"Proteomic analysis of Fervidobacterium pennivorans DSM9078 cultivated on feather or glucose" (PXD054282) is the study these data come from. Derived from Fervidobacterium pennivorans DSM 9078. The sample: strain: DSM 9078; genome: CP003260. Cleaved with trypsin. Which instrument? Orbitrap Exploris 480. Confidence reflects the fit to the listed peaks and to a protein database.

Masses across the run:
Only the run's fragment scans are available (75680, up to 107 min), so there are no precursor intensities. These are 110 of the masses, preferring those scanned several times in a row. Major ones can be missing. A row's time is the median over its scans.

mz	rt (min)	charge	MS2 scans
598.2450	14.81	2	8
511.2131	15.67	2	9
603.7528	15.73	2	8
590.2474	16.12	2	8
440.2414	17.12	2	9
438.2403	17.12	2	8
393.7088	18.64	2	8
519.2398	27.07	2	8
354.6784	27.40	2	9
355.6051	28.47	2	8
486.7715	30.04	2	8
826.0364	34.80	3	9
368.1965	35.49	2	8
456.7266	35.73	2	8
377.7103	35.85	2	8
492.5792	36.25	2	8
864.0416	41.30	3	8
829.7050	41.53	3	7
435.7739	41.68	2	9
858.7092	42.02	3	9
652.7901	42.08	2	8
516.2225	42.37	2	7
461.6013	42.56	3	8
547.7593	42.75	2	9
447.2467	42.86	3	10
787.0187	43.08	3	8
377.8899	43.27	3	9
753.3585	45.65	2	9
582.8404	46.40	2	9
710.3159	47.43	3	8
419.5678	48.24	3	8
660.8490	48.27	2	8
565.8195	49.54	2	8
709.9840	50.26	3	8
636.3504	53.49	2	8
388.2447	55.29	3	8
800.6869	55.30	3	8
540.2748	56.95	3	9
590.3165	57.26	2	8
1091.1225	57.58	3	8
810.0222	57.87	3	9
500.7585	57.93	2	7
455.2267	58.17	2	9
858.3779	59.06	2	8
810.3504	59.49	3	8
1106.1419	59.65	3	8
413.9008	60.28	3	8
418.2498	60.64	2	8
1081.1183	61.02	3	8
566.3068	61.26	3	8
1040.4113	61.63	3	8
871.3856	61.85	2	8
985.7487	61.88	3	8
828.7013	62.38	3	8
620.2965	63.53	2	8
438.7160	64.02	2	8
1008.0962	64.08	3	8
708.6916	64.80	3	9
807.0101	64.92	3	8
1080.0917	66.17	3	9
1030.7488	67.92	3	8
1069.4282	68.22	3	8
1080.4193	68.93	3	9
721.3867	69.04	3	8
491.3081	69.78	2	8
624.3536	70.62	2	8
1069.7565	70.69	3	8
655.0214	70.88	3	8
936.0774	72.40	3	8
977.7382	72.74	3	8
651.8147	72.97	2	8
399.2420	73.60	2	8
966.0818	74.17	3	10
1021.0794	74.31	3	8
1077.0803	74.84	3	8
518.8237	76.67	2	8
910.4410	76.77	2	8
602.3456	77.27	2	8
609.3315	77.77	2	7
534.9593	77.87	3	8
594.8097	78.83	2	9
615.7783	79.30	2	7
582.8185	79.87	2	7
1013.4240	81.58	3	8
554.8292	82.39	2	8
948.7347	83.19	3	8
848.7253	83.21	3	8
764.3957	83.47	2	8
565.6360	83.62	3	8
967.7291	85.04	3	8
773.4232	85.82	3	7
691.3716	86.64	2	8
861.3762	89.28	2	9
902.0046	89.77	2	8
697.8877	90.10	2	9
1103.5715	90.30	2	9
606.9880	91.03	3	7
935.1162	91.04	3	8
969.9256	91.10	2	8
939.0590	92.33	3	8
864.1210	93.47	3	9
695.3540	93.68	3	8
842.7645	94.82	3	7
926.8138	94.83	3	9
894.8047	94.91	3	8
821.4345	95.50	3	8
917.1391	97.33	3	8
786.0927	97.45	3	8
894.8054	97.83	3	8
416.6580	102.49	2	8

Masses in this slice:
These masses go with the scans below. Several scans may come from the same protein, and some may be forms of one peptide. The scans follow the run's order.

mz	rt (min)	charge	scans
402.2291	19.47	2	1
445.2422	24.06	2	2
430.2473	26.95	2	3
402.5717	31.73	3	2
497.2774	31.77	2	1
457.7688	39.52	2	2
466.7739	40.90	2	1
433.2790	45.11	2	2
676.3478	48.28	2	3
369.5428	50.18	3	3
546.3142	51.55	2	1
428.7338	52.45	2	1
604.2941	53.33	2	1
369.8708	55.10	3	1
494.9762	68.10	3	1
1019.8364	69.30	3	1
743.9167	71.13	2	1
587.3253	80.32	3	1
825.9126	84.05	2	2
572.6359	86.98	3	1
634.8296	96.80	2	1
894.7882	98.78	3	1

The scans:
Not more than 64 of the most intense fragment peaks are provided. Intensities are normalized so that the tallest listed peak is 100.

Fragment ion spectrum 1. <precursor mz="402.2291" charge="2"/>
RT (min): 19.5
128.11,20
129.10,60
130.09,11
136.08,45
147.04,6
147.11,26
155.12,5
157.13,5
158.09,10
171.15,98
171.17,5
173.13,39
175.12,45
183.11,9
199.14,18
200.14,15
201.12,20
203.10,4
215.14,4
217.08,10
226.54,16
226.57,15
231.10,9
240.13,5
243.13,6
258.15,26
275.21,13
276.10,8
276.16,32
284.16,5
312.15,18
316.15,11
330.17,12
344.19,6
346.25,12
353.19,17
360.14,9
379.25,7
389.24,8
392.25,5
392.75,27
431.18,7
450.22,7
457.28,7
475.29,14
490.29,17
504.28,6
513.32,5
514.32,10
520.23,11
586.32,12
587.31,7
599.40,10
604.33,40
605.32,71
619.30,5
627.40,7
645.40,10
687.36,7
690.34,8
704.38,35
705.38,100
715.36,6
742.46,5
Fragment ions: 171.15 a2; 605.32 y5; 129.10 y1-H2O; 704.38 y6; 276.16 y2; 147.11 y1; 258.15 y2-H2O; 312.15 internal DTI-H2O; 199.14 b2; 490.29 y4; 330.17 internal DTI; 130.09 y1-NH3; 316.15 internal VDT; 389.24 y3; 587.31 y5-H2O; 687.36 y6-NH3; 344.19 y6-NH3²⁺
Rank 1: VVDTIEK [near certain]
From: Glyceraldehyde-3-phosphate dehydrogenase (Ferpe_0274, H9UA72)

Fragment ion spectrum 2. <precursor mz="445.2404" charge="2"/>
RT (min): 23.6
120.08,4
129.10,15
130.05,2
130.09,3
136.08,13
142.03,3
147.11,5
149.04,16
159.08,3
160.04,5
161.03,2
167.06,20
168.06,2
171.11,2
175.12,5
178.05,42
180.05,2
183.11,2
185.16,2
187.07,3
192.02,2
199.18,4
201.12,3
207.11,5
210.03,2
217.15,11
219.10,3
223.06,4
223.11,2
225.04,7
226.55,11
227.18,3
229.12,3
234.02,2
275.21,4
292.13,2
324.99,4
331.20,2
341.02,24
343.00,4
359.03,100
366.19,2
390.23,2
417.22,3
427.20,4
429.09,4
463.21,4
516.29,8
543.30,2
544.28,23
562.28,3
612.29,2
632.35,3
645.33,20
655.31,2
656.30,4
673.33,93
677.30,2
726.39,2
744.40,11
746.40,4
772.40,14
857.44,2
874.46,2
Fragment ions: 673.33 b6; 544.28 b5; 645.33 a6; 772.40 b7; 217.15 y2; 744.40 a7; 516.29 a5; 656.30 b6-NH3; 223.11 b4²⁺
Rank 1: RNSSVEVV [very likely]
From: Glyceraldehyde-3-phosphate dehydrogenase (Ferpe_0274, H9UA72)

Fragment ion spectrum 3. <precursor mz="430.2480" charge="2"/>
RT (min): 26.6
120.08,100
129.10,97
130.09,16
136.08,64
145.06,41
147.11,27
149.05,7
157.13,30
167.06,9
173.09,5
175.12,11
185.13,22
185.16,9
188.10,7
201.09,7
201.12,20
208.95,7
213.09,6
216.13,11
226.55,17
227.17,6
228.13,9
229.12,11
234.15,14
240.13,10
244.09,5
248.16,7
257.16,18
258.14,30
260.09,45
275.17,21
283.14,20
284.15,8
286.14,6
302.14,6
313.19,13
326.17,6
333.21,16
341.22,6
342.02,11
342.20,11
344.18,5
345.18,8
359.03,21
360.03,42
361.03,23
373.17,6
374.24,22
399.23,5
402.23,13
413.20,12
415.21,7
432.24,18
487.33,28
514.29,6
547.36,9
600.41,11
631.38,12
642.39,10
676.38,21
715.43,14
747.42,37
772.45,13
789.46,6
Fragment ions: 129.10 y1-H2O; 260.09 b3; 145.06 b2; 258.14 y2-NH3; 487.33 y4; 147.11 y1; 374.24 y3; 275.17 y2; 257.16 y2-H2O; 130.09 y1-NH3; 715.43 y6; 772.45 y7; 342.20 internal DIL; 600.41 y5; 345.18 a4; 341.22 internal LVQ; 373.17 b4; 399.23 internal GDIL
Rank 1: SGDILVQK [near certain]
From: UDP-glucose 4-epimerase (Ferpe_0104, H9U9S3)

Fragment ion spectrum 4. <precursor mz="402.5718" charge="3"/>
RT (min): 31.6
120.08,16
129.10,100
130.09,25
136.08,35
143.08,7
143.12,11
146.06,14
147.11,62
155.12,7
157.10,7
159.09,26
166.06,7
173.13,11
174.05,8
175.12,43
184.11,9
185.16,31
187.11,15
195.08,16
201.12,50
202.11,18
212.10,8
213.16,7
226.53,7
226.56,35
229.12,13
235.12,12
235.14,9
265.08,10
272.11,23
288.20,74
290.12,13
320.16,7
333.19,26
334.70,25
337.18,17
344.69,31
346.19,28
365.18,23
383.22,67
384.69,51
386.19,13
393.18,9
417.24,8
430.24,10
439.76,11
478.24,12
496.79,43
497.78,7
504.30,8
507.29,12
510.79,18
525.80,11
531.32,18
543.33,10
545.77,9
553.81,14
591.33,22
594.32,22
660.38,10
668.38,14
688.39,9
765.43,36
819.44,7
Fragment ions: 288.20 y2; 383.22 y6²⁺; 175.12 y1; 765.43 y6; 185.16 a2; 334.70 y5²⁺; 531.32 y4; 668.38 y5; 553.81 y9²⁺; 478.24 internal PHKD; 507.29 b9-H2O²⁺; 439.76 y7²⁺; 213.16 b2
Rank 1: VLDLPHKDLR [near certain]
From: Glyceraldehyde-3-phosphate dehydrogenase (Ferpe_0274, H9UA72)

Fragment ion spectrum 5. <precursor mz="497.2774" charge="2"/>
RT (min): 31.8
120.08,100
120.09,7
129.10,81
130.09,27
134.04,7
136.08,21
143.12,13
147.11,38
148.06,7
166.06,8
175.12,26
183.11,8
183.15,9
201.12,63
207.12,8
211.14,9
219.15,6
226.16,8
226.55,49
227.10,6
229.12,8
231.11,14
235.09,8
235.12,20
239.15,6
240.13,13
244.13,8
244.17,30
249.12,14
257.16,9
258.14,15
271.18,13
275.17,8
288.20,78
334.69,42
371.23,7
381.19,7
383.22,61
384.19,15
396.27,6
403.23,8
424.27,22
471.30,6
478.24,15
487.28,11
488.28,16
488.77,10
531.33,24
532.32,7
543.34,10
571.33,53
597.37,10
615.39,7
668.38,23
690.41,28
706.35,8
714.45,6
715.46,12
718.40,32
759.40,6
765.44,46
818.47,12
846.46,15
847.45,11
Compared with scan 4, this peptide measures about 212.15 Da lighter. The peaks in common include that scan's y1, y2, y4, y5, y5²⁺, y6 and y6²⁺.
Fragment ions: 288.20 y2; 201.12 a2; 383.22 y6²⁺; 765.44 y6; 334.69 y5²⁺; 175.12 y1; 531.33 y4; 668.38 y5; 488.28 prec-H2O²⁺; 478.24 internal PHKD; 271.18 y2-NH3; 488.77 prec-NH3²⁺; 257.16 y4-H2O²⁺; 706.35 b6; 403.23 y3; 229.12 b2; 381.19 internal HKD
Rank 1: DLPHKDLR [near certain]
From: Glyceraldehyde-3-phosphate dehydrogenase (Ferpe_0274, H9UA72)

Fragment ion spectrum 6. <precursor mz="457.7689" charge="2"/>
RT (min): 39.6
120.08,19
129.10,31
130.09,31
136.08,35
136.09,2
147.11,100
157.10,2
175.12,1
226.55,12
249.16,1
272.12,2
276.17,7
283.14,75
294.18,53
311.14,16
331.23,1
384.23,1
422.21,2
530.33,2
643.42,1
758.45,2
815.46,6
Fragment ions: 147.11 y1; 130.09 y1-NH3; 129.10 a2; 815.46 y8; 272.12 b3; 157.10 b2; 758.45 y7; 530.33 y5; 331.23 y3; 643.42 y6; 384.23 internal LAQA
Rank 1: VGDLAQAIK [near certain]
From: UDP-glucose 4-epimerase (Ferpe_0104, H9U9S3)

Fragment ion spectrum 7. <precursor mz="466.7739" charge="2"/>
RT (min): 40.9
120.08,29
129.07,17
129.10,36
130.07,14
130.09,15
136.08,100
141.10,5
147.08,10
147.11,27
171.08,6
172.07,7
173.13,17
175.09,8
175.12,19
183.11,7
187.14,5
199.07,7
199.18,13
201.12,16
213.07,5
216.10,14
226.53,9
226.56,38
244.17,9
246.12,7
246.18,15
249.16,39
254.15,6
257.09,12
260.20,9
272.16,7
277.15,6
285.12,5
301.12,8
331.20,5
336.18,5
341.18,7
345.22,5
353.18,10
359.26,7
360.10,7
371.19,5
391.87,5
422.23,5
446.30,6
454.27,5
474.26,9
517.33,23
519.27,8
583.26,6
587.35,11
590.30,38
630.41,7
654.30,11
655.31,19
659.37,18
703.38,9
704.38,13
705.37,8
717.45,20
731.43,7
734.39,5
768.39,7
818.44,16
Fragment ions: 129.10 y1-H2O; 147.11 y1; 517.33 y5; 717.45 y7; 130.09 y1-NH3; 246.18 y2; 216.10 b2; 359.26 y3; 199.07 b2-NH3; 630.41 y6; 446.30 y4; 285.12 b3-H2O
Rank 1: TNSIASIVK [near certain]
From: Glyceraldehyde-3-phosphate dehydrogenase (Ferpe_0274, H9UA72)

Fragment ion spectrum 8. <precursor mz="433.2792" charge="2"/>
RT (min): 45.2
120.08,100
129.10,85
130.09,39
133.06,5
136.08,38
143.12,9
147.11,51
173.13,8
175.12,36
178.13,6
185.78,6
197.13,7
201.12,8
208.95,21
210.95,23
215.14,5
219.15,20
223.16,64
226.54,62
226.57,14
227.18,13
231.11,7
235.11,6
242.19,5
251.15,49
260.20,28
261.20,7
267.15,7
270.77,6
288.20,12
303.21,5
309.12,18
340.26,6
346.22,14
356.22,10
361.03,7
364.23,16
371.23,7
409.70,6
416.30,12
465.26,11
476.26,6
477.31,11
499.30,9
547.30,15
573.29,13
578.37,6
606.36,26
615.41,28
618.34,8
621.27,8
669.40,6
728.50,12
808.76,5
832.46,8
Fragment ions: 129.10 y1-H2O; 223.16 a2; 147.11 y1; 251.15 b2; 130.09 y1-NH3; 260.20 y2; 615.41 y5; 606.36 b5; 364.23 b3; 346.22 b3-H2O; 728.50 y6; 477.31 b4; 356.22 internal LLE; 371.23 y3-H2O; 340.26 internal ILL; 578.37 a5
Rank 1: HILLELK [near certain]
From: GTPase Obg (obg, H9U9X2)

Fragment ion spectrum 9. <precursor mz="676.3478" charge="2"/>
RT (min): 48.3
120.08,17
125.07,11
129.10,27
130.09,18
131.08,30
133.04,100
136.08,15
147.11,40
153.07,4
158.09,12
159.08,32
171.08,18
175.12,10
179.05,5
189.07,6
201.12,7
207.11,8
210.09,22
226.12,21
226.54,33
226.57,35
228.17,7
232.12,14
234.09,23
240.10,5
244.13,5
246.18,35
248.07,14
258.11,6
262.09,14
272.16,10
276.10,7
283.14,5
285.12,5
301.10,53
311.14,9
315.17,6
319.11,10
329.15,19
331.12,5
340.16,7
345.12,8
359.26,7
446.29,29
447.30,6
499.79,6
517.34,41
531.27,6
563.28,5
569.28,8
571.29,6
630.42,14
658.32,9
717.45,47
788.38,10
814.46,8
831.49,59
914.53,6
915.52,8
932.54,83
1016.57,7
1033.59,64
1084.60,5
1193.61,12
Compared with scan 7, this peptide measures about 419.15 Da heavier. Shared peaks include that scan's y1, y2, y3, y4, y5, y6 and y7.
Fragment ions: 133.04 Imm-C(cam); 932.54 y9; 1033.59 y10; 831.49 y8; 301.10 b3-H2O; 717.45 y7; 517.34 y5; 147.11 y1; 246.18 y2; 159.08 b2; 131.08 a2; 446.29 y4; 129.10 y1-H2O; 234.09 internal C[+57.0215]T-CO; 130.09 y1-NH3; 630.42 y6; 248.07 internal SC[+57.0215]; 262.09 internal C[+57.0215]T; 1193.61 y11; 319.11 b3; 915.52 y9-NH3; 814.46 y8-NH3; 228.17 y2-H2O; 201.12 internal SI; 359.26 y3; 914.53 y9-H2O; 315.17 internal NSI
Rank 1: ASC[+57.0215]TTNSIASIVK [near certain]
From: Glyceraldehyde-3-phosphate dehydrogenase (Ferpe_0274, H9UA72)

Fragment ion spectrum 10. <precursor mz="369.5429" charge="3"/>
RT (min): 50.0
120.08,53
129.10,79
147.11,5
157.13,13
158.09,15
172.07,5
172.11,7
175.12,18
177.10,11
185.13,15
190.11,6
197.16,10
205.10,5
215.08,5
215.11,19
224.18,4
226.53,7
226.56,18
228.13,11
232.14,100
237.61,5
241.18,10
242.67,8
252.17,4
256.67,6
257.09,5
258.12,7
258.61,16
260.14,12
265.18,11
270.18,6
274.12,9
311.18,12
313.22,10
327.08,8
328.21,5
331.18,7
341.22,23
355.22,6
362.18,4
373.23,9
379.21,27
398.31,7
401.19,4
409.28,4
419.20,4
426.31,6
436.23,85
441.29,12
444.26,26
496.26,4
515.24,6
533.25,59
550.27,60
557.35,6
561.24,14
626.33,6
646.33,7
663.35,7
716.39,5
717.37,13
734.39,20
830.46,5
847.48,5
Fragment ions: 232.14 y2; 436.23 y4; 550.27 y5; 533.25 y5-NH3; 120.08 Imm-F; 379.21 y3; 444.26 b4; 734.39 y7; 215.11 y2-NH3; 175.12 y1; 185.13 internal IA; 158.09 y1-NH3; 157.13 internal IA-CO; 717.37 y7-NH3; 260.14 b2; 177.10 internal GF-CO; 228.13 internal IN; 313.22 internal KIA; 373.23 b3; 663.35 y6; 646.33 y6-NH3; 190.11 y3²⁺; 355.22 b3-H2O; 426.31 internal KIAI; 557.35 b5; 205.10 internal GF; 172.07 internal NG; 830.46 y8-NH3; 847.48 y8; 362.18 y3-NH3; 419.20 y4-NH3
Rank 1: MKIAINGFGR [near certain]
From: Glyceraldehyde-3-phosphate dehydrogenase (Ferpe_0274, H9UA72)

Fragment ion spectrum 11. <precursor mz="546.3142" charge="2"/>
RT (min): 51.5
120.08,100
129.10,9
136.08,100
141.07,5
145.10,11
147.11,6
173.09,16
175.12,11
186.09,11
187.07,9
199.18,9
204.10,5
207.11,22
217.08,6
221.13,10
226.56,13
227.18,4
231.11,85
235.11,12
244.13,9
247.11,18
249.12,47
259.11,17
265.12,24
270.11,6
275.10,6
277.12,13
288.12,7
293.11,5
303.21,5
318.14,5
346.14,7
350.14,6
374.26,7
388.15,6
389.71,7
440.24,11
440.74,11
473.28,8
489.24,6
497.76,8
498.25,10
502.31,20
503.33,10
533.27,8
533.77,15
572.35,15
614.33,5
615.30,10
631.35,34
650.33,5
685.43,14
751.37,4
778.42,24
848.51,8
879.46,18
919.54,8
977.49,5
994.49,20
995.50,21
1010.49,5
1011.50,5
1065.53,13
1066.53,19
Fragment ions: 120.08 Imm-F; 173.09 b2; 145.10 a2; 129.10 y1-H2O; 244.13 b3; 919.54 y8; 147.11 y1; 303.21 y2
Rank 1: TAAIEFGVRK [long shot]
From: a variant or close relative of UDP-glucose 4-epimerase (Ferpe_0104, H9U9S3), if the peptide is right

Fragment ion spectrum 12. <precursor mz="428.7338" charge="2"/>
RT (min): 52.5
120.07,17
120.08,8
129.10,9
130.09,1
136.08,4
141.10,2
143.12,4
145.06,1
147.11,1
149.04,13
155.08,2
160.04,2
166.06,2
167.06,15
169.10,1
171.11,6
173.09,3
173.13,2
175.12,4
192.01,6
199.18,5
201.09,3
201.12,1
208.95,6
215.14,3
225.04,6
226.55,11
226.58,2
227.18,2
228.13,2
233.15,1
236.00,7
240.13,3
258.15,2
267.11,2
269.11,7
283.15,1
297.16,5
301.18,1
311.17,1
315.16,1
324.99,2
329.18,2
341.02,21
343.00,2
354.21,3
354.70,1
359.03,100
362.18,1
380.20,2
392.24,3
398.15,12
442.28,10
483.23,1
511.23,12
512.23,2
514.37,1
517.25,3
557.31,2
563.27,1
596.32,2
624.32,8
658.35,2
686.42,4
Fragment ions: 120.07 y1; 511.23 b4; 398.15 b3; 624.32 b5; 269.11 b2; 215.14 y2-H2O; 354.21 y6-H2O²⁺; 596.32 a5; 483.23 a4; 233.15 y2
Rank 1: MHEILLT [very likely]
From: UDP-glucose 4-epimerase (Ferpe_0104, H9U9S3)

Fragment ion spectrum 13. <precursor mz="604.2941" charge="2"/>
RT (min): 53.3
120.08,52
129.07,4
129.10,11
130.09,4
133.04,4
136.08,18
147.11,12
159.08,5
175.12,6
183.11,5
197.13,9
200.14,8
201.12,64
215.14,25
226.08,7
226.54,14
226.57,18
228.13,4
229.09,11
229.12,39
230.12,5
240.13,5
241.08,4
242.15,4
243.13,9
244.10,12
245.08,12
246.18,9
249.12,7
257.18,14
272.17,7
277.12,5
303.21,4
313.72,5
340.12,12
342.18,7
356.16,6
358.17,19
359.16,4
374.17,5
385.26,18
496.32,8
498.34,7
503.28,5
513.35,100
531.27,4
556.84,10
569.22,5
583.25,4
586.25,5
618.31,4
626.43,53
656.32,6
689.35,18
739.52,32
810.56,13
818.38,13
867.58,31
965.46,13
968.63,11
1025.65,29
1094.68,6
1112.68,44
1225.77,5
Fragment ions: 120.08 Imm-F; 215.14 a2; 689.35 y6; 818.38 y7; 965.46 y8; 147.11 y1; 129.10 y1-H2O; 243.13 b2; 503.28 y4; 130.09 y1-NH3; 618.31 y5
Rank 1: ELFEADNEIK [near certain]
From: UDP-glucose 4-epimerase (Ferpe_0104, H9U9S3)
Further peaks fit a co-eluting peptide: VEENNLSGTGAILPIRK [z=3] - 229.12 b2; 303.21 y2; 513.35 y4; 586.25 b5; 626.43 y5; 739.52 y6; 810.56 y7; 867.58 y8; 1025.65 y10; 1112.68 y11

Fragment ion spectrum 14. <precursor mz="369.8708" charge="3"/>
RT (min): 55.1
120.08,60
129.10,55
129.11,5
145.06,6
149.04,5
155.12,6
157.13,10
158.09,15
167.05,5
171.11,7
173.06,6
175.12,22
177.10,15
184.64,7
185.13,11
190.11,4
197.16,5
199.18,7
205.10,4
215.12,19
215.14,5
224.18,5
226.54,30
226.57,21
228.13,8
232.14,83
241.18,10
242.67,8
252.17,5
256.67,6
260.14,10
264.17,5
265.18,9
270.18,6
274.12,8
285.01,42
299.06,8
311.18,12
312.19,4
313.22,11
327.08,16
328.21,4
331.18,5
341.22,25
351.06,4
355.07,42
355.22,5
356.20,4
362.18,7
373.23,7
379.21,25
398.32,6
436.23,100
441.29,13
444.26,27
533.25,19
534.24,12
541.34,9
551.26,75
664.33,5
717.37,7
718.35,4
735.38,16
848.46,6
Against scan 10, this peptide measures about 0.98 Da heavier. The peaks in common include scan 10's b2, b3, b4, y1, y2, y3, y3²⁺ and y4. Shifted by that mass: scan 10's y5 to 551.26, y7 to 735.38, y8 to 848.46.
Fragment ions: 436.23 y4; 232.14 y2; 551.26 y5; 120.08 Imm-F; 444.26 b4; 379.21 y3; 175.12 y1; 215.12 y2-NH3; 735.38 y7; 177.10 internal GF-CO; 158.09 y1-NH3; 185.13 internal IA; 313.22 internal KIA; 157.13 internal IA-CO; 260.14 b2; 362.18 y3-NH3; 373.23 b3; 145.06 internal N[+0.9840]G-CO; 173.06 internal N[+0.9840]G; 848.46 y8; 355.22 b3-H2O; 129.11 Imm-R; 205.10 internal GF; 718.35 y7-NH3; 190.11 y3²⁺; 356.20 b3-NH3
Rank 1: MKIAIN[+0.9840]GFGR [near certain]
From: Glyceraldehyde-3-phosphate dehydrogenase (Ferpe_0274, H9UA72)

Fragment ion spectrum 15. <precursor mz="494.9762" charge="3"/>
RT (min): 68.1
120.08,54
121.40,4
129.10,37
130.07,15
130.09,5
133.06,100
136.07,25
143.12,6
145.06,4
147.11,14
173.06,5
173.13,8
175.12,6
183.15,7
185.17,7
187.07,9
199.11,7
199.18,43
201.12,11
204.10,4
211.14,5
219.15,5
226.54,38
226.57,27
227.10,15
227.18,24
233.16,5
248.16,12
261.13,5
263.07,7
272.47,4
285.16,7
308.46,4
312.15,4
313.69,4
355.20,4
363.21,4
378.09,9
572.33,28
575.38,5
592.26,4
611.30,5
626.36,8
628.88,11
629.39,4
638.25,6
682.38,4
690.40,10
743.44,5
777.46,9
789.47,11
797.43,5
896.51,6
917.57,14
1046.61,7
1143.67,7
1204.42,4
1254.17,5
Fragment ions: 199.18 a2; 129.10 y1-H2O; 572.33 y10²⁺; 227.18 b2; 917.57 y8; 147.11 y1; 248.16 y2; 789.47 y7; 628.88 y11²⁺; 690.40 y6; 1046.61 y9; 575.38 y5; 130.09 y1-NH3; 355.20 internal PEK
Rank 1: ILLPEKVDITITK [near certain]
From: GTPase Obg (obg, H9U9X2)

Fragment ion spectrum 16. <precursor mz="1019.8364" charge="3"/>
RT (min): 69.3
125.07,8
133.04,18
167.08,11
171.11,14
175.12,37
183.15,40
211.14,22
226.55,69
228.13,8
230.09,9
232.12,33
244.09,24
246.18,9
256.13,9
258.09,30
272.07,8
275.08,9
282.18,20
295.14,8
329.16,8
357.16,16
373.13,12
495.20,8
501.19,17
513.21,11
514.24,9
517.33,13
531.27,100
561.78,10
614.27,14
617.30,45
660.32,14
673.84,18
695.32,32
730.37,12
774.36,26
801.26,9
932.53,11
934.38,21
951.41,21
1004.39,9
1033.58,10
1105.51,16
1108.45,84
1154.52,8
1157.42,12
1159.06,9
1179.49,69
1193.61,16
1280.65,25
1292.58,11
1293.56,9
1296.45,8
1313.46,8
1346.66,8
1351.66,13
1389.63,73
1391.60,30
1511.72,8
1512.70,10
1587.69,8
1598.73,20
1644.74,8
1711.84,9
Against scan 9, the neutral mass is about 1705.81 Da heavier. The peaks in common include scan 9's y2, y5, y9, y10 and y11.
Fragment ions: 617.30 b10²⁺; 1280.65 y12; 244.09 b2; 1598.73 y15; 133.04 Imm-C(cam); 673.84 b11²⁺; 501.19 b4; 1193.61 y11; 1105.51 b9; 614.27 b5; 517.33 y5; 1351.66 y13; 373.13 b3; 730.37 b12²⁺; 932.53 y9; 1033.58 y10; 1711.84 y16; 246.18 y2; 1511.72 y14; 1346.66 b11
Rank 1: NEEQLKPEHQIISC[+57.0215]ASC[+57.0215]TTNSIASIVK [near certain]
From: Glyceraldehyde-3-phosphate dehydrogenase (Ferpe_0274, H9UA72)

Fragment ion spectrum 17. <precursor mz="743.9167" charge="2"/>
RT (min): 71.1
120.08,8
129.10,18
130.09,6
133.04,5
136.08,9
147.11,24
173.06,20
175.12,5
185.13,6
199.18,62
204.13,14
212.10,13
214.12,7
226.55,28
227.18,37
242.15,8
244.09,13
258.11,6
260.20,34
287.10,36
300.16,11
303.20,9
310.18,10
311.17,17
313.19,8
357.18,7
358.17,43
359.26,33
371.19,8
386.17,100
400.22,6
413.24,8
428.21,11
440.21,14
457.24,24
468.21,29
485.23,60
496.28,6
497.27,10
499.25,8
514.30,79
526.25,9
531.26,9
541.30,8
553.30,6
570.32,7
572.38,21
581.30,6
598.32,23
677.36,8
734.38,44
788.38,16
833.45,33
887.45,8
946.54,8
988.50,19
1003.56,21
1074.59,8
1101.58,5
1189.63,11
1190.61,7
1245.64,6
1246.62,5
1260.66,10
Fragment ions: 514.30 y5; 199.18 a2; 734.38 y7; 227.18 b2; 833.45 y8; 147.11 y1; 1003.56 y10; 129.10 y1-H2O; 311.17 internal PNV; 204.13 y2; 244.09 internal DAG; 1189.63 y12; 300.16 internal LAD; 1260.66 y13; 497.27 y5-NH3; 136.08 Imm-Y; 303.20 y3; 677.36 y6; 413.24 b4; 1074.59 y11; 371.19 internal LADA; 946.54 y9; 242.15 internal AGL; 541.30 b6; 357.18 internal DAGL; 258.11 internal ADA; 400.22 y4-NH3; 130.09 y1-NH3
Rank 1: LLADAGLVGYPNVGK [near certain]
From: GTPase Obg (obg, H9U9X2)

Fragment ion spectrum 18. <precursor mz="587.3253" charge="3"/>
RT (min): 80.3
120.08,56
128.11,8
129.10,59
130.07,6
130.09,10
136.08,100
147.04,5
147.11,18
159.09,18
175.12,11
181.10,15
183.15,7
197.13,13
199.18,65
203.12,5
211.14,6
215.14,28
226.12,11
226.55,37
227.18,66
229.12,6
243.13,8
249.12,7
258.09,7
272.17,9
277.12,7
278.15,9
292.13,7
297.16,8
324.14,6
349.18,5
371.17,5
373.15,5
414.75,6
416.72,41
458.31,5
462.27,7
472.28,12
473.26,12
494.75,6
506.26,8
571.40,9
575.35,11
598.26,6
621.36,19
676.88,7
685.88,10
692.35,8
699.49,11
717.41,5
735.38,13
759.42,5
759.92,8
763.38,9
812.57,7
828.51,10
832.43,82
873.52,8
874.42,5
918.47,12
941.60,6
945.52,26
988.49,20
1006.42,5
Fragment ions: 120.08 Imm-F; 215.14 a2; 621.36 y11²⁺; 699.49 y6; 175.12 y1; 685.88 y12²⁺; 571.40 y5; 243.13 b2; 759.92 y13²⁺ iso1; 676.88 y12-H2O²⁺; 812.57 y7; 458.31 y4; 759.42 y13²⁺
Rank 1: ELFEADNEIKIIGIR [near certain]
From: UDP-glucose 4-epimerase (Ferpe_0104, H9U9S3)

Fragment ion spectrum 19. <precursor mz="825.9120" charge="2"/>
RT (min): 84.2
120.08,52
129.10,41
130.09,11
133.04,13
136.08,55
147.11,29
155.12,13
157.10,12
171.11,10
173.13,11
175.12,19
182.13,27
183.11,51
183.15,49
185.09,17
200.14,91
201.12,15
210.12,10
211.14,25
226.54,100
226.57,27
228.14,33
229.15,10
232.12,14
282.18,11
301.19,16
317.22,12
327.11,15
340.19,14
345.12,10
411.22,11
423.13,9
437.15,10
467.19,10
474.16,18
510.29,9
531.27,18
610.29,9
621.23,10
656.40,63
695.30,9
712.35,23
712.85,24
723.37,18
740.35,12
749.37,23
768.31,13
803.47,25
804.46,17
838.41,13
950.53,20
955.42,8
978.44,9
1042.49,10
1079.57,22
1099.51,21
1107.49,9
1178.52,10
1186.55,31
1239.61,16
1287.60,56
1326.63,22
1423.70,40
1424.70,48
Fragment ions: 200.14 a2; 656.40 y6; 120.08 Imm-F; 1424.70 y12 iso1; 129.10 y1-H2O; 1423.70 y12; 228.14 b2; 147.11 y1; 803.47 y7; 712.85 y12²⁺ iso1; 712.35 y12²⁺; 1079.57 y9; 1326.63 y11; 950.53 y8; 474.16 internal PSC[+57.0215]E; 1239.61 y10; 327.11 internal PSC[+57.0215]-H2O; 340.19 internal PLE; 768.31 internal PSC[+57.0215]EFF; 133.04 Imm-C(cam); 317.22 y3; 130.09 y1-NH3; 411.22 internal PLEA; 621.23 internal PSC[+57.0215]EF; 345.12 internal PSC[+57.0215]; 229.15 y2-NH3; 210.12 b2-H2O; 437.15 internal C[+57.0215]EF; 510.29 internal PLEAV
Rank 1: QVPSC[+57.0215]EFFPLEAVK [near certain]
From: UDP-glucose 4-epimerase (Ferpe_0104, H9U9S3)

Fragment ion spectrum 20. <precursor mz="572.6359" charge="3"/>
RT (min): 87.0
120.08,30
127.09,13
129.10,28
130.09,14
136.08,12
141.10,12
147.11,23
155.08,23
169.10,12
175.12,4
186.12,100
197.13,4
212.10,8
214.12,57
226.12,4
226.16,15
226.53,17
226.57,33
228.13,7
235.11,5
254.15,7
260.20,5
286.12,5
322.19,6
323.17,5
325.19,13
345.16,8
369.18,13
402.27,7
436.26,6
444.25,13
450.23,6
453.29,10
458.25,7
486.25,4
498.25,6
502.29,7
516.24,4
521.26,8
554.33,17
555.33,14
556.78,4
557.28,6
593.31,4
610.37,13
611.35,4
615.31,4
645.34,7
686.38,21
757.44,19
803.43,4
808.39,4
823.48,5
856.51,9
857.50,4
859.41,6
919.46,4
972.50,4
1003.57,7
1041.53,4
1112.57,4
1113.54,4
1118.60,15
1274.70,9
Fragment ions: 186.12 a2; 214.12 b2; 120.08 Imm-F; 129.10 y1-H2O; 155.08 internal PG; 147.11 y1; 686.38 y13²⁺; 757.44 y7; 1118.60 y10; 130.09 y1-NH3; 610.37 y6; 127.09 internal PG-CO; 369.18 internal PGVD; 856.51 y8; 1274.70 y12; 345.16 b3; 402.27 y4; 254.15 internal PGV; 502.29 y9²⁺; 1003.57 y9; 286.12 internal MPG; 260.20 y2; 516.24 internal PGVDF; 615.31 internal PGVDFV
Rank 1: NVMPGVDFVFHAAALK [near certain]
From: UDP-glucose 4-epimerase (Ferpe_0104, H9U9S3)

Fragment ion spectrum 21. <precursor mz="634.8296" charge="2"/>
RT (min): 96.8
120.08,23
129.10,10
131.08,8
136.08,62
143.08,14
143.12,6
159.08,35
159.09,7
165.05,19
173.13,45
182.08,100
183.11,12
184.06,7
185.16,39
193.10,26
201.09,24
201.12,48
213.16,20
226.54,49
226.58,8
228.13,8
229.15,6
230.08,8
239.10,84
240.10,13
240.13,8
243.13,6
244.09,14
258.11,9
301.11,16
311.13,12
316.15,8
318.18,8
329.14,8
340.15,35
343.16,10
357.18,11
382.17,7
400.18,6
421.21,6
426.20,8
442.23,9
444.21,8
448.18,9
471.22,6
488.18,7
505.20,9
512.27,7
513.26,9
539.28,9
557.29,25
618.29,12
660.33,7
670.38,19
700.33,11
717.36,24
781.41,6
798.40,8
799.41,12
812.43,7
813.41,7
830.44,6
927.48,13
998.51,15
Fragment ions: 182.08 y1; 239.10 y2; 136.08 Imm-Y; 201.12 internal VT; 173.13 internal VT-CO; 185.16 a2; 340.15 y3; 159.08 internal TG; 717.36 b7; 120.08 Imm-F; 213.16 b2; 301.11 internal NDA; 183.11 internal VT-H2O; 700.33 b7-NH3; 343.16 internal IND; 513.26 b5; 448.18 internal NDAF; 442.23 b4; 228.13 internal IN; 131.08 internal TG-CO; 318.18 internal FGI; 230.08 internal ND; 813.41 b8-NH3; 660.33 b6; 812.43 b8-H2O; 421.21 y4-H2O; 830.44 b8
Rank 1: VINDAFGIVTGY [near certain]
From: Glyceraldehyde-3-phosphate dehydrogenase (Ferpe_0274, H9UA72)

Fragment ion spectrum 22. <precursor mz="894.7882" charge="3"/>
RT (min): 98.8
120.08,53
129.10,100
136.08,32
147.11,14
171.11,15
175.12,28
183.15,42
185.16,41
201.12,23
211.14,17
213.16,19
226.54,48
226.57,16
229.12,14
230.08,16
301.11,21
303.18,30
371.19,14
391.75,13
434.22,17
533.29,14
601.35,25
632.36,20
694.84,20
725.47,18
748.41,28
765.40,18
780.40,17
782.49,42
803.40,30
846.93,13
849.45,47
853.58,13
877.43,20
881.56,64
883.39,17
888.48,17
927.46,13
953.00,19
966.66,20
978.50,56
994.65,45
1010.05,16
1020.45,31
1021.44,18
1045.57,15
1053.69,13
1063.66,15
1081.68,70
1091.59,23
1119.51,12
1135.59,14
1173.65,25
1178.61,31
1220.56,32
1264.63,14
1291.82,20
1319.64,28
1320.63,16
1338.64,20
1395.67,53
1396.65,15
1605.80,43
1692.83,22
Fragment ions: 120.08 Imm-F; 185.16 a2; 136.08 Imm-Y; 1220.56 y10; 1020.45 y8; 303.18 y2; 1319.64 y11; 175.12 y1; 301.11 internal NDA; 877.43 y15²⁺; 213.16 b2; 883.39 y7; 1119.51 y9
Rank 1: VINDAFGIVTGYLVTVHSYTNDQR [very likely]
From: Glyceraldehyde-3-phosphate dehydrogenase (Ferpe_0274, H9UA72)
Further peaks fit a co-eluting peptide: LDAALQGPLPTQGGVEEFQVVVTDAK [z=3] - 147.11 y1; 229.12 b2; 434.22 y4; 533.29 y5; 632.36 y6; 1135.59 y10; 1605.80 y15

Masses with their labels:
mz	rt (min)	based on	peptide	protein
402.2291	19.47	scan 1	VVDTIEK	Glyceraldehyde-3-phosphate dehydrogenase (H9UA72)
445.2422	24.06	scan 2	RNSSVEVV	Glyceraldehyde-3-phosphate dehydrogenase (H9UA72)
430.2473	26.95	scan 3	SGDILVQK	UDP-glucose 4-epimerase (H9U9S3)
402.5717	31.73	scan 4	VLDLPHKDLR	Glyceraldehyde-3-phosphate dehydrogenase (H9UA72)
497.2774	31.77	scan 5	DLPHKDLR	Glyceraldehyde-3-phosphate dehydrogenase (H9UA72)
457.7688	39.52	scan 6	VGDLAQAIK	UDP-glucose 4-epimerase (H9U9S3)
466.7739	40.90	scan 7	TNSIASIVK	Glyceraldehyde-3-phosphate dehydrogenase (H9UA72)
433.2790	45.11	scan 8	HILLELK	obg
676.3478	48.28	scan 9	ASC[+57.0215]TTNSIASIVK	Glyceraldehyde-3-phosphate dehydrogenase (H9UA72)
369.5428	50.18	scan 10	MKIAINGFGR	Glyceraldehyde-3-phosphate dehydrogenase (H9UA72)
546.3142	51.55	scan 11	TAAIEFGVRK (only a guess)	a variant or close relative of UDP-glucose 4-epimerase (H9U9S3), if the peptide is right
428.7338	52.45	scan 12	MHEILLT	UDP-glucose 4-epimerase (H9U9S3)
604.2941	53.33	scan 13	ELFEADNEIK	UDP-glucose 4-epimerase (H9U9S3)
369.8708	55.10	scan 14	MKIAIN[+0.9840]GFGR	Glyceraldehyde-3-phosphate dehydrogenase (H9UA72)
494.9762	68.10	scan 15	ILLPEKVDITITK	obg
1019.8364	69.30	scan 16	NEEQLKPEHQIISC[+57.0215]ASC[+57.0215]TTNSIASIVK	Glyceraldehyde-3-phosphate dehydrogenase (H9UA72)
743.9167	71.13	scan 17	LLADAGLVGYPNVGK	obg
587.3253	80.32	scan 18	ELFEADNEIKIIGIR	UDP-glucose 4-epimerase (H9U9S3)
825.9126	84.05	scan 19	QVPSC[+57.0215]EFFPLEAVK	UDP-glucose 4-epimerase (H9U9S3)
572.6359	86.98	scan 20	NVMPGVDFVFHAAALK	UDP-glucose 4-epimerase (H9U9S3)
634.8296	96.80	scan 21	VINDAFGIVTGY	Glyceraldehyde-3-phosphate dehydrogenase (H9UA72)
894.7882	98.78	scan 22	VINDAFGIVTGYLVTVHSYTNDQR	Glyceraldehyde-3-phosphate dehydrogenase (H9UA72)

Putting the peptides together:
- Scans 1, 2, 4, 5, 7, 9, 10, 14, 16, 21 and 22: 10 peptides of Glyceraldehyde-3-phosphate dehydrogenase (Ferpe_0274, H9UA72). These scans cover residues 1-10, 22-29, 134-194 and 321-327 of its 332 residues.
- Scans 3, 6, 12, 13, 18, 19 and 20: 7 peptides of UDP-glucose 4-epimerase (Ferpe_0104, H9U9S3). These scans cover residues 71-100, 220-227, 233-256 and 261-267 of its 353 residues. Scan 11 may belong here too.
- Scans 8, 15 and 17: 3 peptides of GTPase Obg (obg, H9U9X2). These scans cover residues 154-175 and 360-372 of its 438 residues.